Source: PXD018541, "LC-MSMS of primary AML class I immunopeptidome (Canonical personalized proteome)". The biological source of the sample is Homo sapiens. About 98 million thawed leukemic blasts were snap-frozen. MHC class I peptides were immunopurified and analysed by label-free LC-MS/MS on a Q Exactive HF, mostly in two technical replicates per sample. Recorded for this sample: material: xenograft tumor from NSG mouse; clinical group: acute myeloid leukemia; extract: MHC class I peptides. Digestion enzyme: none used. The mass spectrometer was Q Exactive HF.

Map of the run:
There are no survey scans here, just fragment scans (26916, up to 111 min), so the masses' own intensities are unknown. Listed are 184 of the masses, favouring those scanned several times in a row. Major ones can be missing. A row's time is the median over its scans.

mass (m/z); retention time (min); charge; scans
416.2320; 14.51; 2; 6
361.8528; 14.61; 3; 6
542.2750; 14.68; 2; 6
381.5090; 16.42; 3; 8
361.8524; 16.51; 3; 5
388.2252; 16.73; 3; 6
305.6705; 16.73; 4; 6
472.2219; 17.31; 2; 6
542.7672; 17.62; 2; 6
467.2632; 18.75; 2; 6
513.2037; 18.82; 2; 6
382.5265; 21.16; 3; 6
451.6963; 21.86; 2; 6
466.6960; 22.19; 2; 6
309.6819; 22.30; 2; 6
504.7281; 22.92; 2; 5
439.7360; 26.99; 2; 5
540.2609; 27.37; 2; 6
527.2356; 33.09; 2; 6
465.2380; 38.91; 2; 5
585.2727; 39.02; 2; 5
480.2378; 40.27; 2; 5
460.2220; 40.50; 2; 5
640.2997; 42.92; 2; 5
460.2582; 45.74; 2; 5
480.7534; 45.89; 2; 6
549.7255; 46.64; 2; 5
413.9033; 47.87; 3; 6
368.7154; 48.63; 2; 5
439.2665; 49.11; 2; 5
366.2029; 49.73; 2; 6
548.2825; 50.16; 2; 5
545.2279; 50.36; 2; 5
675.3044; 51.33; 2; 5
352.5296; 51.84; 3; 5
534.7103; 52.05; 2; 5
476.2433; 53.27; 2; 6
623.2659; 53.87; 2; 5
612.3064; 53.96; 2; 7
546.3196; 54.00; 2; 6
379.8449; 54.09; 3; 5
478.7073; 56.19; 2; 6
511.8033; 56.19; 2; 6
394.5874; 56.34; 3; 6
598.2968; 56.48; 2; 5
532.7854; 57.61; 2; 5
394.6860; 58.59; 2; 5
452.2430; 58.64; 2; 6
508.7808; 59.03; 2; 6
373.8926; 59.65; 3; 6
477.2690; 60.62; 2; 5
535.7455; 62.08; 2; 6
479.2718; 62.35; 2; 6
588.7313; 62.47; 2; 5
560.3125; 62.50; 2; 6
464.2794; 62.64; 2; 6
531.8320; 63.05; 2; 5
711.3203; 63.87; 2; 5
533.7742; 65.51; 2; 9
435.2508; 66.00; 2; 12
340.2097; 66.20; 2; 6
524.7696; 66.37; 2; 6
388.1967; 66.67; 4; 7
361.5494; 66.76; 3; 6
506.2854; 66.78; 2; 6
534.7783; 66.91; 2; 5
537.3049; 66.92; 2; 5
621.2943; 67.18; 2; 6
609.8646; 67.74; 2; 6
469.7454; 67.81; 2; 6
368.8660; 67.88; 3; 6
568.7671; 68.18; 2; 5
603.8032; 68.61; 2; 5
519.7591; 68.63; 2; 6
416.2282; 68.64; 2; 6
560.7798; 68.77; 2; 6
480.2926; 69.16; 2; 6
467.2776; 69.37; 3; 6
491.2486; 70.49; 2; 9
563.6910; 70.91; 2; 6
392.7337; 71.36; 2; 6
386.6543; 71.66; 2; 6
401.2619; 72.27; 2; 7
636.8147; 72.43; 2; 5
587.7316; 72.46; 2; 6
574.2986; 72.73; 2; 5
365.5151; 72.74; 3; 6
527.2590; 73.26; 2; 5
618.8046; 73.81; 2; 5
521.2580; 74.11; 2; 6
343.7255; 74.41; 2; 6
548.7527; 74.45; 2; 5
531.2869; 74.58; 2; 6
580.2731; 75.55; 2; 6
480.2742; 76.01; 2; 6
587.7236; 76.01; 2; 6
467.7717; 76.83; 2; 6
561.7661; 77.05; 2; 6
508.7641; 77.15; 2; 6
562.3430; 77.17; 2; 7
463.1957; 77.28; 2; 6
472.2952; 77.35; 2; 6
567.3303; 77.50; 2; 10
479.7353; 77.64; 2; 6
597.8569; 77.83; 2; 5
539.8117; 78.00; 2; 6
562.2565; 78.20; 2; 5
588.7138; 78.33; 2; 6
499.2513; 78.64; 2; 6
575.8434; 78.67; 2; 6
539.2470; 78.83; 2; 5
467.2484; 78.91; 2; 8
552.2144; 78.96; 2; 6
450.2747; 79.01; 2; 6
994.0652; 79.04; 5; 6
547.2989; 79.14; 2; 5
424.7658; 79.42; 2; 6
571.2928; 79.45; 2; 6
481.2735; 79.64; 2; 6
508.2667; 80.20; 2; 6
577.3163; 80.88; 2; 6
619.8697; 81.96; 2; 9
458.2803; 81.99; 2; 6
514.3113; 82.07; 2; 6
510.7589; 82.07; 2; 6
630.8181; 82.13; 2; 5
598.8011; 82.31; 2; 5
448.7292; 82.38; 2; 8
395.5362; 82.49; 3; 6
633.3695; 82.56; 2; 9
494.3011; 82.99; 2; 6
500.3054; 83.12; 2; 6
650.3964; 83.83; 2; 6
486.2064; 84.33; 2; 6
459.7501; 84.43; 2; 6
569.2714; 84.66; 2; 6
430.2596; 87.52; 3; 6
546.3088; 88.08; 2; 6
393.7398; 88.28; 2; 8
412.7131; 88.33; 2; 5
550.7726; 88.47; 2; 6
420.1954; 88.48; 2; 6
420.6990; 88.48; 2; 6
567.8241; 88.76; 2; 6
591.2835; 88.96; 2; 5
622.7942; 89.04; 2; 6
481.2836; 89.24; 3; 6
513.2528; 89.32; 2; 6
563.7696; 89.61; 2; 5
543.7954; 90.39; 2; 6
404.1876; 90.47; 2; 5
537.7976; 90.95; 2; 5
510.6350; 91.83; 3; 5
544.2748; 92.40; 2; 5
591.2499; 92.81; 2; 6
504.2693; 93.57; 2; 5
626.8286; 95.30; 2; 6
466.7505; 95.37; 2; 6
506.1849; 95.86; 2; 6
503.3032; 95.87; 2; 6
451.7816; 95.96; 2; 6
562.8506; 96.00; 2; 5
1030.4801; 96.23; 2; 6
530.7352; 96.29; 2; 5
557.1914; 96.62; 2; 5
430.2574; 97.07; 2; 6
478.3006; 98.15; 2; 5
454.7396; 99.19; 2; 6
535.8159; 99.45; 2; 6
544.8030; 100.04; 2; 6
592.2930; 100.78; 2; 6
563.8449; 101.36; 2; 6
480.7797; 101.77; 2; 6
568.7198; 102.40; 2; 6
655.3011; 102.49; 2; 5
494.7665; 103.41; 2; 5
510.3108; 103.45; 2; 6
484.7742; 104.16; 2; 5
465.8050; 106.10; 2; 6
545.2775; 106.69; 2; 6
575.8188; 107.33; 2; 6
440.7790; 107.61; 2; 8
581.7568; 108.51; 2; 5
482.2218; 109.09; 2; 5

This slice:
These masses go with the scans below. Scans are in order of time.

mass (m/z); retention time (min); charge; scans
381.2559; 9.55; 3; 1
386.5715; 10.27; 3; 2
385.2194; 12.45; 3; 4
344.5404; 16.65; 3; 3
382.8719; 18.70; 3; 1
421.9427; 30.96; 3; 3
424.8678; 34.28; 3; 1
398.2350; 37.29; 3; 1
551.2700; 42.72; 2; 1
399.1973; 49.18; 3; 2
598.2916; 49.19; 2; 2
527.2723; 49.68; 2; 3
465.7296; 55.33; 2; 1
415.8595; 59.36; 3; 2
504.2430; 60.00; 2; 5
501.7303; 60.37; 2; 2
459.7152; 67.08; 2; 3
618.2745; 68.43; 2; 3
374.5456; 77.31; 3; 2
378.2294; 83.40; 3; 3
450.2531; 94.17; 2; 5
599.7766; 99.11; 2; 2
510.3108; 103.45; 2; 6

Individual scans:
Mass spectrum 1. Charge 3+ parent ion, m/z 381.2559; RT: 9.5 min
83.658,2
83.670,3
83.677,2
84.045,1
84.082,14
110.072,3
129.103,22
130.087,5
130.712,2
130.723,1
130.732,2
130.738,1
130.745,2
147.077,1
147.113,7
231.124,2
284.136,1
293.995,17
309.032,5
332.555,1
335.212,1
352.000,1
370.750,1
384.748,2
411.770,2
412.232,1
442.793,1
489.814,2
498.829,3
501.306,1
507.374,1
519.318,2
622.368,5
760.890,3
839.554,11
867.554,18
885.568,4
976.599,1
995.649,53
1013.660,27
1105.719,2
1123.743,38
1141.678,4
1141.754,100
Interpretation: RRVKEVVKK
Chance of being right: 98%
Peak identities: 1141.754 is prec, 995.649 is b8, 129.103 is y1-H2O, 867.554 is b7, 84.082 is immonium K-NH3, 839.554 is a7, 147.113 is y1, 130.087 is y1-NH3, 489.814 is b8-NH3++, 384.748 is b6++, 84.045 is immonium E-H2O, 335.212 is b5++

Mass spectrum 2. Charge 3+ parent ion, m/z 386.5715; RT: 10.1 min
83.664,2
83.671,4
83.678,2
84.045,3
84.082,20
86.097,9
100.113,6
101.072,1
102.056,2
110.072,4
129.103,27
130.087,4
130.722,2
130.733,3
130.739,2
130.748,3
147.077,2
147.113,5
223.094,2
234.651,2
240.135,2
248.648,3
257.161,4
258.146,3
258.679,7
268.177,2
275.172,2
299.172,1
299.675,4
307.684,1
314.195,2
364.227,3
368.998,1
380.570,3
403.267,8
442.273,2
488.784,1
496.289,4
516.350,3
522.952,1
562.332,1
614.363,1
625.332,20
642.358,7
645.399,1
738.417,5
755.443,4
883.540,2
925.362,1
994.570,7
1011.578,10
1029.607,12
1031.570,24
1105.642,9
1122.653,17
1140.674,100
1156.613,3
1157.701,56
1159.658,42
Interpretation: KRVEEIKQK
Chance of being right: 98%
Peak identities: 1157.701 is prec, 129.103 is y1-H2O, 84.082 is immonium K-NH3, 625.332 is b5-NH3, 1029.607 is y8, 86.097 is immonium L/I, 403.267 is y3, 258.679 is y4++, 994.570 is b8-NH3, 642.358 is b5, 147.113 is y1, 738.417 is b6-NH3, 755.443 is b6, 130.087 is y1-NH3, 496.289 is b4-NH3, 257.161 is b4++, 380.570 is prec-H2O+++, 248.648 is b4-NH3++, 258.146 is y2-NH3, 84.045 is immonium E-H2O, 516.350 is y4, 275.172 is y2, 102.056 is immonium E, 268.177 is b2-NH3, 314.195 is y5-H2O++, 442.273 is b7++, 883.540 is b7, 101.072 is immonium Q, 645.399 is y5, 614.363 is a5

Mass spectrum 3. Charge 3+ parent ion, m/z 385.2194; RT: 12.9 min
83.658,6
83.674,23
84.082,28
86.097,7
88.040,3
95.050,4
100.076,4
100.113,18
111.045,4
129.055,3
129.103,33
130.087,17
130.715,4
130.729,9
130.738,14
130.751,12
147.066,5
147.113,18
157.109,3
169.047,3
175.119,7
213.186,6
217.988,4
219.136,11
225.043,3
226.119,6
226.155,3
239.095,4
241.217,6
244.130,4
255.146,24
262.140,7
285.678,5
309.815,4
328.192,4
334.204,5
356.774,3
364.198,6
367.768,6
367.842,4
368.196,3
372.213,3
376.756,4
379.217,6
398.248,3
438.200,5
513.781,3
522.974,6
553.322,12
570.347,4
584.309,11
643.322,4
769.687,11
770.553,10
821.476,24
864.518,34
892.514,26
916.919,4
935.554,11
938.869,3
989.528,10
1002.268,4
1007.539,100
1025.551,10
Interpretation: RRSAVPPGADK
Chance of being right: 99%
Peak identities: 1007.539 is b10, 864.518 is a9, 129.103 is y1-H2O, 84.082 is immonium K-NH3, 892.514 is b9, 821.476 is b8, 147.113 is y1, 130.087 is y1-NH3, 553.322 is b5-NH3, 584.309 is y6, 989.528 is b10-H2O, 262.140 is y2, 379.217 is prec-H2O+++, 226.119 is internal-PGA, 438.200 is internal-PPGAD, 285.678 is b5++, 334.204 is b6++, 570.347 is b5, 244.130 is y5++, 88.040 is immonium D, 157.109 is b2++

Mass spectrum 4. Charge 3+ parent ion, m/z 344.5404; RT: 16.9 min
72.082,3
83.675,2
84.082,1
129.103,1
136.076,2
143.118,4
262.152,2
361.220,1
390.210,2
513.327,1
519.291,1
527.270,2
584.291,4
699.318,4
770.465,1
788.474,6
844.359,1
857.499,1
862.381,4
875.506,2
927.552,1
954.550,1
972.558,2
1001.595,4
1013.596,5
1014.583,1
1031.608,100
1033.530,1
Interpretation: SRLRSAVSR
Chance of being right: 90%
Peak identities: 1031.608 is prec, 788.474 is y7, 72.082 is immonium V, 262.152 is y2, 513.327 is b4, 857.499 is b8, 361.220 is y3, 519.291 is y5, 770.465 is b7, 927.552 is y8-NH3
Probably co-isolated: AVYDGHAGSR (3+, m/z 344.83): 390.210 is y4, 527.270 is y5, 584.291 is y6, 699.318 is y7, 862.381 is y8

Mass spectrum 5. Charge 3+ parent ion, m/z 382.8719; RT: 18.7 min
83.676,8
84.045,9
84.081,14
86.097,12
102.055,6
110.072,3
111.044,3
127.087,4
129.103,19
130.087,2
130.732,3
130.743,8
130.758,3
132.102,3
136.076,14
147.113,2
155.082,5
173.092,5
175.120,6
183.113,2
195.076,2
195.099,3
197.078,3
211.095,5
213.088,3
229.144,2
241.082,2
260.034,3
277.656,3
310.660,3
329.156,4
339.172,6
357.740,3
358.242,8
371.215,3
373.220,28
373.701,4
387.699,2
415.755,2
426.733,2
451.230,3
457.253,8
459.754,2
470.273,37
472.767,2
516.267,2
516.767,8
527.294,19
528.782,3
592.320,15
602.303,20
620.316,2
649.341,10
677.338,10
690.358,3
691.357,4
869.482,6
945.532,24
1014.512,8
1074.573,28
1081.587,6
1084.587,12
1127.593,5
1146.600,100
Interpretation: GRDKYGPPTR
Chance of being right: 99%
Peak identities: 1146.600 is prec, 470.273 is y4, 373.220 is y3, 602.303 is b5-H2O, 527.294 is y5, 592.320 is a5, 136.076 is immonium Y, 84.081 is immonium K-NH3, 649.341 is a6, 677.338 is b6, 457.253 is b4, 175.120 is y1, 339.172 is b6++, 329.156 is b3, 690.358 is y6, 310.660 is b5++, 387.699 is b7++, 620.316 is b5

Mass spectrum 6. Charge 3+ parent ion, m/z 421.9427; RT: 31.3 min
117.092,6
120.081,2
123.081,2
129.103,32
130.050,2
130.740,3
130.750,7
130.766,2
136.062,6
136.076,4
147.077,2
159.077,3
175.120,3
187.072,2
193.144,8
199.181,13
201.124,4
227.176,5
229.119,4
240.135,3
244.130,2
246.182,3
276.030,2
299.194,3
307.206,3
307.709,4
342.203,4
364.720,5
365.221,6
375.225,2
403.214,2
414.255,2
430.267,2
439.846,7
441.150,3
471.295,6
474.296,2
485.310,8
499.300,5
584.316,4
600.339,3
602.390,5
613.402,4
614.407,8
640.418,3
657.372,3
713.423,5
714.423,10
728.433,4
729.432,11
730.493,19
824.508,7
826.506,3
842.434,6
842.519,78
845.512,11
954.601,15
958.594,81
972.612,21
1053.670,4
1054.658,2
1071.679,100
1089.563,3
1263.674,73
Interpretation: unassigned

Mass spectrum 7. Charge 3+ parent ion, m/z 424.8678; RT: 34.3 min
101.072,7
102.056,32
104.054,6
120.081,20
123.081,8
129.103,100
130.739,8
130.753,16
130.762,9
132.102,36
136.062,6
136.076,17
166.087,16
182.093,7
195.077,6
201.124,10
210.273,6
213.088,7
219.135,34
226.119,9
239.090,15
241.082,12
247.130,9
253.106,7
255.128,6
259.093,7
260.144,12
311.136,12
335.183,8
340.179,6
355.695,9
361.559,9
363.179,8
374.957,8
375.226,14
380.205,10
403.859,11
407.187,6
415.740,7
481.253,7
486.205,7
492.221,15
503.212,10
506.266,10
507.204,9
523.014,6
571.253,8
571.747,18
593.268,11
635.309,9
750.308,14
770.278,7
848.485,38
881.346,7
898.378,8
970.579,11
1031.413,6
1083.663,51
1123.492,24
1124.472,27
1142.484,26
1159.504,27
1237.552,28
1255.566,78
Interpretation: KNHEEEMKDL
Chance of being right: 99%
Peak identities: 132.102 is y1, 102.056 is immonium E, 1124.472 is b9-NH3, 1123.492 is b9-H2O, 492.221 is b4-NH3, 750.308 is b6-NH3, 375.226 is y3, 311.136 is b5-NH3++, 506.266 is y4, 380.205 is b3, 635.309 is y5, 247.130 is y2, 226.119 is b2-NH3, 571.253 is b9++, 898.378 is b7, 363.179 is b3-NH3, 881.346 is b7-NH3, 182.093 is b3-NH3++, 104.054 is immonium M, 255.128 is b4++

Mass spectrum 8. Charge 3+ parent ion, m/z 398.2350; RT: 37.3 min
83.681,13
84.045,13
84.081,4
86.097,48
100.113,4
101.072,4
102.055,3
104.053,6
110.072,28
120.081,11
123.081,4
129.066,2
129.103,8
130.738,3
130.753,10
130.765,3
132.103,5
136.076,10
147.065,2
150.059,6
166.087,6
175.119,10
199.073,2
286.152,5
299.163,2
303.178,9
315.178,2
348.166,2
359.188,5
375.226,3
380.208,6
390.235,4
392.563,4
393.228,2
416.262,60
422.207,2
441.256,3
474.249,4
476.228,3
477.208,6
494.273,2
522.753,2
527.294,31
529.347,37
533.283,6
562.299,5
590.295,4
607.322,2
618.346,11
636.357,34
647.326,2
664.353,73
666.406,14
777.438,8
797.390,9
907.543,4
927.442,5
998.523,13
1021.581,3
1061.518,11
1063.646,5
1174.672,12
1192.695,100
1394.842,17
Interpretation: ERLQHIIQR
Chance of being right: 99%
Peak identities: 1192.695 is prec, 664.353 is b5, 416.262 is y3, 86.097 is immonium L/I, 529.347 is y4, 636.357 is a5, 527.294 is b4, 110.072 is immonium H, 666.406 is y5, 84.045 is immonium E-H2O, 175.119 is y1, 303.178 is y2, 777.438 is b6, 1063.646 is y8, 286.152 is b2, 392.563 is prec-NH3+++, 101.072 is immonium Q, 907.543 is y7, 102.055 is a1, 647.326 is b5-NH3

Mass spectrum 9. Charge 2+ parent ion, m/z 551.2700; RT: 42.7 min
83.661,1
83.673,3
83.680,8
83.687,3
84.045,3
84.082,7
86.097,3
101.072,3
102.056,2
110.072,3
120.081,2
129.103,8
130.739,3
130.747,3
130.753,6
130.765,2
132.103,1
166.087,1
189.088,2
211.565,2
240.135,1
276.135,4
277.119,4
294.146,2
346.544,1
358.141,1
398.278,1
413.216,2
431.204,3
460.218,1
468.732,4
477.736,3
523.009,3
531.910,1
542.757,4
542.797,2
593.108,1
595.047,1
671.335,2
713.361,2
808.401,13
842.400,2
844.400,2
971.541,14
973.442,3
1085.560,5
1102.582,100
Interpretation: KENEGLHQF
Chance of being right: 99%
Peak identities: 808.401 is b7, 84.082 is immonium K-NH3, 468.732 is b8++, 277.119 is y2-NH3, 542.757 is prec-NH3++, 276.135 is y2-H2O, 973.442 is y8, 431.204 is y3, 110.072 is immonium H, 86.097 is immonium L/I, 84.045 is immonium E-H2O, 101.072 is immonium Q, 294.146 is y2, 844.400 is y7, 671.335 is b6, 102.056 is immonium E, 120.081 is immonium F, 460.218 is b8-NH3++, 166.087 is y1, 240.135 is b2-H2O

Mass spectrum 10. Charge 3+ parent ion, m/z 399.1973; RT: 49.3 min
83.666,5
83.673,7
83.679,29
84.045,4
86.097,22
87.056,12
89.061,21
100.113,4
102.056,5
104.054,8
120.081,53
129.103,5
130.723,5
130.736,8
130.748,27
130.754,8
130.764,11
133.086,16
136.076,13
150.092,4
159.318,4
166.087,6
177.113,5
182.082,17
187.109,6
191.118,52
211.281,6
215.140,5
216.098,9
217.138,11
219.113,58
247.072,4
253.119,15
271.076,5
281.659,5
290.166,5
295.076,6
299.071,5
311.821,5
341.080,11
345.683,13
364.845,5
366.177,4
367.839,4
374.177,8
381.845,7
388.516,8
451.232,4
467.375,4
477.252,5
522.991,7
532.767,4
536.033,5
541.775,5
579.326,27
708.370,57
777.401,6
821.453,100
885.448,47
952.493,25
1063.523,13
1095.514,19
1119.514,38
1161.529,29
Interpretation: NEMIEKREF
Chance of being right: 99%
Peak identities: 821.453 is y6, 708.370 is y5, 120.081 is immonium F, 579.326 is y4, 952.493 is y7, 86.097 is immonium L/I, 345.683 is y5-H2O++, 1063.523 is y8-H2O, 87.056 is a1, 216.098 is a2, 374.177 is internal-EMI, 104.054 is immonium M, 166.087 is y1, 290.166 is y4++, 102.056 is immonium E, 451.232 is y3, 84.045 is immonium E-H2O

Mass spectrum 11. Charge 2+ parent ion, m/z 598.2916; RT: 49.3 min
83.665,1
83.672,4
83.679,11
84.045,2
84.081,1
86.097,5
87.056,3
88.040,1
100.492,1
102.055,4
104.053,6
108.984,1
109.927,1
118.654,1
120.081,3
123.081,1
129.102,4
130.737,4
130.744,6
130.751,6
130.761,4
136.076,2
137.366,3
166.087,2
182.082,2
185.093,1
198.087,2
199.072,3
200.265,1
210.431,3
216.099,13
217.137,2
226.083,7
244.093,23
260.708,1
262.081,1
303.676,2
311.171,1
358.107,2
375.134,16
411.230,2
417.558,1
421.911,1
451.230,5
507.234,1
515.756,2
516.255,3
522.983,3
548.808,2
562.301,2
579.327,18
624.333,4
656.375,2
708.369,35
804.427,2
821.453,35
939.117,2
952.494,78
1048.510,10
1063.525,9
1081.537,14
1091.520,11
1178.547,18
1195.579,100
Same neutral mass as scan 10, in a different charge state and at about the same time. Shared peaks include that scan's y1, y3, y4, y5, y6 and y7.
Interpretation: NEMIEKREF
Chance of being right: 99%
Peak identities: 1195.579 is prec, 952.494 is y7, 821.453 is y6, 708.369 is y5, 244.093 is b2, 579.327 is y4, 375.134 is b3, 1081.537 is y8, 216.099 is a2, 1063.525 is y8-H2O, 226.083 is b2-H2O, 104.053 is immonium M, 86.097 is immonium L/I, 451.230 is y3, 102.055 is immonium E, 87.056 is a1, 120.081 is immonium F, 804.427 is y6-NH3, 166.087 is y1, 358.107 is b3-NH3, 515.756 is b8++, 411.230 is y6++, 84.045 is immonium E-H2O, 562.301 is y4-NH3, 84.081 is immonium K-NH3

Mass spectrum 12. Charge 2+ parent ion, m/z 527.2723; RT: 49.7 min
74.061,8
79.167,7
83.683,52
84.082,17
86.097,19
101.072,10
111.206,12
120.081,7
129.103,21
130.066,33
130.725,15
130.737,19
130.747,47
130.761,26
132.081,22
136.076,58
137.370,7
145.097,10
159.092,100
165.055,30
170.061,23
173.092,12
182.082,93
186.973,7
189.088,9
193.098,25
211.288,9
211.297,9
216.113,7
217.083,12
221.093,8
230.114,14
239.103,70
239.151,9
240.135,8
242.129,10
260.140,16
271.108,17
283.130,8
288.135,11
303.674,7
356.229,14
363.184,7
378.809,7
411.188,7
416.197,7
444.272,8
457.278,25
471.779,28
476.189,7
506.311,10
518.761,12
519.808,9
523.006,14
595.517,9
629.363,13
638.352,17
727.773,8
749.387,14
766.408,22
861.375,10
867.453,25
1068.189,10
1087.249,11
Interpretation: WTQKVTAGY
Chance of being right: 99%
Peak identities: 159.092 is immonium W, 182.082 is y1, 239.103 is y2, 136.076 is immonium Y, 867.453 is y8, 457.278 is internal-TQKV, 766.408 is y7, 84.082 is immonium K-NH3, 638.352 is y6, 260.140 is a2, 230.114 is internal-TAG, 356.229 is internal-QKV, 749.387 is y7-NH3, 518.761 is prec-NH3++, 288.135 is b2, 101.072 is immonium Q, 74.061 is immonium T, 221.093 is y2-H2O, 416.197 is b3, 411.188 is y4

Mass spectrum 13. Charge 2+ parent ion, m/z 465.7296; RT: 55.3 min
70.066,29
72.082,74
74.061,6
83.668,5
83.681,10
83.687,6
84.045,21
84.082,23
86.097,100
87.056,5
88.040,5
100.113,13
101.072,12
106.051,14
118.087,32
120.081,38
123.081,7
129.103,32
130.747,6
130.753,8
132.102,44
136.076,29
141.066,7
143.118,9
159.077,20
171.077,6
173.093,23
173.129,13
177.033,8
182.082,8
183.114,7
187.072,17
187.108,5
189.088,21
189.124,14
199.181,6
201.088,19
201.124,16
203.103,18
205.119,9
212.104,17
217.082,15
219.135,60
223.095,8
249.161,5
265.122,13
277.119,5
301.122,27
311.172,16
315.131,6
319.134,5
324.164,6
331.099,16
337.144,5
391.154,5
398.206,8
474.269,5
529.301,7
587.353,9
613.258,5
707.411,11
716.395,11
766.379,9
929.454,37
Interpretation: GEQSPNVSL
Chance of being right: 99%
Peak identities: 86.097 is immonium L/I, 72.082 is immonium V, 219.135 is y2, 132.102 is y1, 70.066 is immonium P, 84.045 is immonium E-H2O, 159.077 is a2, 187.072 is b2, 201.124 is y2-H2O, 311.172 is internal-PNV, 101.072 is immonium Q, 398.206 is internal-SPNV, 529.301 is y5, 315.131 is b3, 613.258 is b6, 87.056 is immonium N

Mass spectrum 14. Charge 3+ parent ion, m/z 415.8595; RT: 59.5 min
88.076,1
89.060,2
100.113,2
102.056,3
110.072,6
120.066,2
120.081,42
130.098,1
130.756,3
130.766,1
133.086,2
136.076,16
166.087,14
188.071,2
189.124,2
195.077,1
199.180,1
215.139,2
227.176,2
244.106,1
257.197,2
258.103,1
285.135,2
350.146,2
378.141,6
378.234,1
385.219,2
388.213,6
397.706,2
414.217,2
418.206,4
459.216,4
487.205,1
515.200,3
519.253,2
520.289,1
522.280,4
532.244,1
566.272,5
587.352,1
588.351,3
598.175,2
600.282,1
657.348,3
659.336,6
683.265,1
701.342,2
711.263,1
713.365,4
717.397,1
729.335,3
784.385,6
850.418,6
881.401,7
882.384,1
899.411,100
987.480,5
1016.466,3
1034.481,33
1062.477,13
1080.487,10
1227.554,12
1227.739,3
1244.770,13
Interpretation: EEHHLRDYF
Chance of being right: 99%
Peak identities: 899.411 is b7-H2O, 120.081 is immonium F, 136.076 is immonium Y, 166.087 is y1, 1062.477 is b8-H2O, 1080.487 is b8, 110.072 is immonium H, 850.418 is y6, 784.385 is b6-H2O, 378.141 is b3-H2O, 987.480 is y7, 713.365 is y5, 522.280 is internal-HLRD, 459.216 is b7++, 515.200 is b4-H2O, 102.056 is a1, 385.219 is internal-LRD, 600.282 is y4, 258.103 is b4-H2O++

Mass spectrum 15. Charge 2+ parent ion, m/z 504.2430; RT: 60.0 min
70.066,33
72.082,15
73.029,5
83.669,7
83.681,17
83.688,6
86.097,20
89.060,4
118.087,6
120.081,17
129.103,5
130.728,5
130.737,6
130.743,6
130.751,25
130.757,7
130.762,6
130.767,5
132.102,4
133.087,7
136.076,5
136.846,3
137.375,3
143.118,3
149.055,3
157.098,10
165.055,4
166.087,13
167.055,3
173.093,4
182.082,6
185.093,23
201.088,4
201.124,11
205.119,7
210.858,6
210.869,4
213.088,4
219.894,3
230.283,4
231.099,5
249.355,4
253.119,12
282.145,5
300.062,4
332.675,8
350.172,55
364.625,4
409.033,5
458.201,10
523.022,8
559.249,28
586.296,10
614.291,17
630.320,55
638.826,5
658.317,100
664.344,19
Interpretation: REGDTVPSF
Chance of being right: 99%
Peak identities: 658.317 is b6, 350.172 is y3, 630.320 is a6, 70.066 is immonium P, 559.249 is b5, 185.093 is internal-PS, 120.081 is immonium F, 72.082 is immonium V, 166.087 is y1, 253.119 is y2, 201.124 is internal-TV, 157.098 is internal-PS-CO, 458.201 is b4

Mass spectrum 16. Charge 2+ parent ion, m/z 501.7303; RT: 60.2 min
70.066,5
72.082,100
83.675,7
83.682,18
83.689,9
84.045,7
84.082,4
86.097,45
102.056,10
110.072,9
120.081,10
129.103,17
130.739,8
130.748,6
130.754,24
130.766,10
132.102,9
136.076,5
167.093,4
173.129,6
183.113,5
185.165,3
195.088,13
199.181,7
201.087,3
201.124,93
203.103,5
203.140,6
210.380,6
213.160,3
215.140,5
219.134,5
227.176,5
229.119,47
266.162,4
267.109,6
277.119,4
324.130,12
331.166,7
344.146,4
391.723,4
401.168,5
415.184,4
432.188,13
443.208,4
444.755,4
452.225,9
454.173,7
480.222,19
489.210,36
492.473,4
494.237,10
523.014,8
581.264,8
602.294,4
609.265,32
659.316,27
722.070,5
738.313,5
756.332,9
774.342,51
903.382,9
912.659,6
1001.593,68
Interpretation: VEDGIGHEF
Chance of being right: 99%
Peak identities: 72.082 is immonium V, 201.124 is a2, 774.342 is y7, 229.119 is b2, 86.097 is immonium L/I, 489.210 is y4, 659.316 is y6, 432.188 is y3, 195.088 is internal-GH, 324.130 is internal-GHE, 120.081 is immonium F, 102.056 is immonium E, 756.332 is y7-H2O, 110.072 is immonium H, 903.382 is y8, 84.045 is immonium E-H2O, 267.109 is internal-HE, 401.168 is b4, 344.146 is b3, 602.294 is y5, 415.184 is internal-EDGI, 167.093 is internal-GH-CO, 277.119 is y2-H2O

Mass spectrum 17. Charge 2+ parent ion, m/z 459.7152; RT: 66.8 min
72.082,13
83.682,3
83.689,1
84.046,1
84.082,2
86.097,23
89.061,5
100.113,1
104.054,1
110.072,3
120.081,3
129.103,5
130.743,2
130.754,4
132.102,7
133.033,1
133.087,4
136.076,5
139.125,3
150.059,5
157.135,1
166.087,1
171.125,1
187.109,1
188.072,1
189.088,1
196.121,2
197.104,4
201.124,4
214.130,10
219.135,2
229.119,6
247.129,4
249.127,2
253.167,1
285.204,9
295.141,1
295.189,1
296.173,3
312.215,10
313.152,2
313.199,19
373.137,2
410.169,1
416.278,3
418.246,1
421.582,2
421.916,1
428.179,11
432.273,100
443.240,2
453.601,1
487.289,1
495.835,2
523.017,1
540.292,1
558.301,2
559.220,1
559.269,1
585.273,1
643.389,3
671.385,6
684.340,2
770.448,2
Interpretation: VEMPGSADI
Chance of being right: 50%
Peak identities: 86.097 is immonium L/I, 72.082 is immonium V, 132.102 is y1, 229.119 is b2, 201.124 is a2, 247.129 is y2, 84.046 is immonium E-H2O, 104.054 is immonium M, 559.269 is y6

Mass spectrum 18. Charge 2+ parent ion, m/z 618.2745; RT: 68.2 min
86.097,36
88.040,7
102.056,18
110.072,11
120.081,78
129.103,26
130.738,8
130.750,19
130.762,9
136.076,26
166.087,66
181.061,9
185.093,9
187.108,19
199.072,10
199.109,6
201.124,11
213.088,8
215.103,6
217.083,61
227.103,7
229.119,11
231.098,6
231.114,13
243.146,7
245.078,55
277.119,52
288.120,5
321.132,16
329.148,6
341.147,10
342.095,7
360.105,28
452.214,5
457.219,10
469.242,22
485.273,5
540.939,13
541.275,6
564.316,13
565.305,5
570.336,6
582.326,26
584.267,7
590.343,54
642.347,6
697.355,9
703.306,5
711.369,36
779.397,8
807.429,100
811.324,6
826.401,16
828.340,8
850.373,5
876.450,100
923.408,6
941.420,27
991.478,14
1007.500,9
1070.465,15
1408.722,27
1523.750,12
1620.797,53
Interpretation: DEDPENKIEF
Chance of being right: 99%
Peak identities: 876.450 is y7, 120.081 is immonium F, 166.087 is y1, 217.083 is a2, 245.078 is b2, 277.119 is y2-H2O, 86.097 is immonium L/I, 711.369 is internal-PENKIE, 360.105 is b3, 941.420 is b8, 582.326 is internal-PENKI, 469.242 is internal-PENK, 102.056 is immonium E, 1070.465 is b9, 991.478 is y8, 341.147 is internal-PEN, 185.093 is internal-DP-CO, 779.397 is y6, 828.340 is b7, 213.088 is internal-DP, 227.103 is internal-PE, 88.040 is a1, 342.095 is b3-H2O, 243.146 is internal-NK, 199.109 is internal-PE-CO, 923.408 is b8-H2O, 485.273 is internal-ENKI

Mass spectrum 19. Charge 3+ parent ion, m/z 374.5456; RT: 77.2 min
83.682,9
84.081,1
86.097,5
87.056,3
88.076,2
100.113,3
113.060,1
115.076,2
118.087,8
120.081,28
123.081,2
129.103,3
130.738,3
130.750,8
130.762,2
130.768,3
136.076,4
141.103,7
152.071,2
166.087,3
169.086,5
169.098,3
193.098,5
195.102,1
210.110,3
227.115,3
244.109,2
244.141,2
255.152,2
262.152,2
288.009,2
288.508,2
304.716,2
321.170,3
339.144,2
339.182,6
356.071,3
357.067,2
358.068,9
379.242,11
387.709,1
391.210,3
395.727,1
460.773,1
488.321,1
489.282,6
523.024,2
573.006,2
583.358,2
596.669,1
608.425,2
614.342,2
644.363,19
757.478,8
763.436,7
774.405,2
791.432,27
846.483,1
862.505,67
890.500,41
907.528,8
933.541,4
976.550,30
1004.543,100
Interpretation: SRFPRFVNV
Chance of being right: 99%
Peak identities: 1004.543 is b8, 862.505 is a7, 890.500 is b7, 976.550 is a8, 120.081 is immonium F, 791.432 is b6, 644.363 is b5, 118.087 is y1, 763.436 is a6, 227.115 is b2-NH3, 87.056 is immonium N, 391.210 is b3, 244.141 is b2, 774.405 is b6-NH3, 614.342 is internal-PRFVN, 387.709 is b6-NH3++

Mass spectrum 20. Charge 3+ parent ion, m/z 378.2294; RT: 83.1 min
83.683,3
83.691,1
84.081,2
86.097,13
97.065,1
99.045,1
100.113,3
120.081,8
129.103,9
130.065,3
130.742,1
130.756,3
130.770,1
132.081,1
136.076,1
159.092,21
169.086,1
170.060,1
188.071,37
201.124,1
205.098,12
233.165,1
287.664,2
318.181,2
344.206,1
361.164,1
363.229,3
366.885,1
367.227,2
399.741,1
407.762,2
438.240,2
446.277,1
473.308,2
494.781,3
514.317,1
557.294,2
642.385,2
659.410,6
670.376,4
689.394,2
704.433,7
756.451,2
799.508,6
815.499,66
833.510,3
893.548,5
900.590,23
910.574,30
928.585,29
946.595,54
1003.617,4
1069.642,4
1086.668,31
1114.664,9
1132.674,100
Interpretation: RRFNIKLW
Chance of being right: 99%
Peak identities: 1132.674 is prec, 815.499 is b6, 910.574 is b7-H2O, 928.585 is b7, 900.590 is a7, 159.092 is immonium W, 86.097 is immonium L/I, 205.098 is y1, 120.081 is immonium F, 670.376 is b5-NH3, 287.664 is b4++, 557.294 is b4-NH3, 84.081 is immonium K-NH3, 318.181 is y2, 344.206 is b5++, 399.741 is b6-NH3++, 446.277 is y3

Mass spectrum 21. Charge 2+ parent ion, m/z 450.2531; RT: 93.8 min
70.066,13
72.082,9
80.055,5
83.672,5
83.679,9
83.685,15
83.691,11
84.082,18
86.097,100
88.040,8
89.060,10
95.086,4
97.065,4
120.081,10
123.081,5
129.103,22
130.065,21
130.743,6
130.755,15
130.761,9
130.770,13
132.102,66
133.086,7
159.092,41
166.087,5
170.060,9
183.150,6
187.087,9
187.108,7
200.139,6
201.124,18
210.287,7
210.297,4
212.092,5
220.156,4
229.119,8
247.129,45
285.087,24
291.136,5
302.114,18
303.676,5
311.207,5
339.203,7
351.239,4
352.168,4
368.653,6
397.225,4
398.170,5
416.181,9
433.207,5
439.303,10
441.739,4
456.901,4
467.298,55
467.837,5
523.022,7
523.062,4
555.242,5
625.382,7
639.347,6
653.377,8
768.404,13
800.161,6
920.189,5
Interpretation: KAGPIWDL
Chance of being right: 90%
Peak identities: 86.097 is immonium L/I, 132.102 is y1, 467.298 is b5, 247.129 is y2, 159.092 is immonium W, 84.082 is immonium K-NH3, 302.114 is internal-WD, 768.404 is b7, 70.066 is immonium P, 439.303 is a5, 653.377 is b6, 229.119 is y2-H2O, 88.040 is immonium D, 339.203 is internal-AGPI, 625.382 is a6, 200.139 is b2, 433.207 is y3, 441.739 is prec-NH3++, 397.225 is internal-PIW

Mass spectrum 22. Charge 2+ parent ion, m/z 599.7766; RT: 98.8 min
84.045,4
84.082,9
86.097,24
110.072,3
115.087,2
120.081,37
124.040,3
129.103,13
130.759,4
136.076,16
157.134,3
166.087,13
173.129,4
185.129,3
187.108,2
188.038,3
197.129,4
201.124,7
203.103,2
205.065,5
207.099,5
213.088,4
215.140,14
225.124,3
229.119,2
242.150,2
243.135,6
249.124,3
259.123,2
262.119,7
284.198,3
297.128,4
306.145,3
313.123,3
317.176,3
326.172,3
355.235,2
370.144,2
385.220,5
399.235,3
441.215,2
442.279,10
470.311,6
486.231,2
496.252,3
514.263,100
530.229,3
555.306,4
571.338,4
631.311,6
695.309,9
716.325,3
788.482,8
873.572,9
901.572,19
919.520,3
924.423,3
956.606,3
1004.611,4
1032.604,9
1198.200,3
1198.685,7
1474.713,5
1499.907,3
Interpretation: EIFNPDIGM(+15.99)F
Chance of being right: 99%
Peak identities: 120.081 is immonium F, 86.097 is immonium L/I, 215.140 is a2, 166.087 is y1, 695.309 is y6, 243.135 is b2, 631.311 is y6-CH4SO, 84.045 is immonium E-H2O, 716.325 is b6, 313.123 is y2, 530.229 is internal-PDIGM(+15.99), 249.124 is y2-CH4SO, 306.145 is y3-CH4SO, 326.172 is internal-PDI, 225.124 is b2-H2O, 370.144 is y3, 486.231 is b4-H2O

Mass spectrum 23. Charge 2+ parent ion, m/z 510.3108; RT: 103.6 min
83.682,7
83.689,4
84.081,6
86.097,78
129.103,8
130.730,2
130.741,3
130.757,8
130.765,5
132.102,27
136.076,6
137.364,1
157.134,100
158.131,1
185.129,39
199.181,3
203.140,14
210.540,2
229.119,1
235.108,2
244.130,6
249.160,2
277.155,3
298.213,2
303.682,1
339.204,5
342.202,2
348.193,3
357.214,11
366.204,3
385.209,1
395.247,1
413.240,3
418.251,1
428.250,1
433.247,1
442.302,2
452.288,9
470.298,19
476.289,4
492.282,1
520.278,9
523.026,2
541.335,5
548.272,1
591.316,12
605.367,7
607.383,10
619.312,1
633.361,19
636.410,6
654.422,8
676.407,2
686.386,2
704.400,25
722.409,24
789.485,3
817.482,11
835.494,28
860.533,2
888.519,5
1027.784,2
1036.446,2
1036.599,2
Interpretation: ALLDKLYAL
Chance of being right: 99%
Peak identities: 157.134 is a2, 86.097 is immonium L/I, 185.129 is b2, 835.494 is y7, 132.102 is y1, 704.400 is y6-H2O, 722.409 is y6, 470.298 is internal-LLDK, 203.140 is y2, 357.214 is internal-LDK, 817.482 is b7, 607.383 is y5, 520.278 is internal-DKLY, 654.422 is b6, 636.410 is b6-H2O, 84.081 is immonium K-NH3, 136.076 is immonium Y, 244.130 is internal-DK, 541.335 is b5, 888.519 is b8, 476.289 is internal-KLYA, 348.193 is y3-H2O, 277.155 is internal-LY, 413.240 is b4, 789.485 is a7, 366.204 is y3, 298.213 is b3, 235.108 is internal-YA, 249.160 is internal-LY-CO, 342.202 is internal-LLD, 229.119 is internal-LD, 418.251 is y7++

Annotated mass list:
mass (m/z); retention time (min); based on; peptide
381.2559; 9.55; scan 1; RRVKEVVKK
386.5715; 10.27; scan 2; KRVEEIKQK
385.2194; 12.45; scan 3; RRSAVPPGADK
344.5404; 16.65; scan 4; SRLRSAVSR
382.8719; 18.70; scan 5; GRDKYGPPTR
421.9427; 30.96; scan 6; not assigned
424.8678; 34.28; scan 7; KNHEEEMKDL
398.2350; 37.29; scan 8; ERLQHIIQR
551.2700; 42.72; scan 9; KENEGLHQF
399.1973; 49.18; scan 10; NEMIEKREF
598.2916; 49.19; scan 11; NEMIEKREF
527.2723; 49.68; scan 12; WTQKVTAGY
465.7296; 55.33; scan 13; GEQSPNVSL
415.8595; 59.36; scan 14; EEHHLRDYF
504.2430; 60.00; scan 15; REGDTVPSF
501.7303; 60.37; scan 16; VEDGIGHEF
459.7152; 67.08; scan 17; VEMPGSADI (only a guess)
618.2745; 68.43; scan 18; DEDPENKIEF
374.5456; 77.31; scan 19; SRFPRFVNV
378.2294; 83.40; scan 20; RRFNIKLW
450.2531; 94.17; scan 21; KAGPIWDL
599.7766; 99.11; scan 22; EIFNPDIGM(+15.99)F
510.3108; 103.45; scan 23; ALLDKLYAL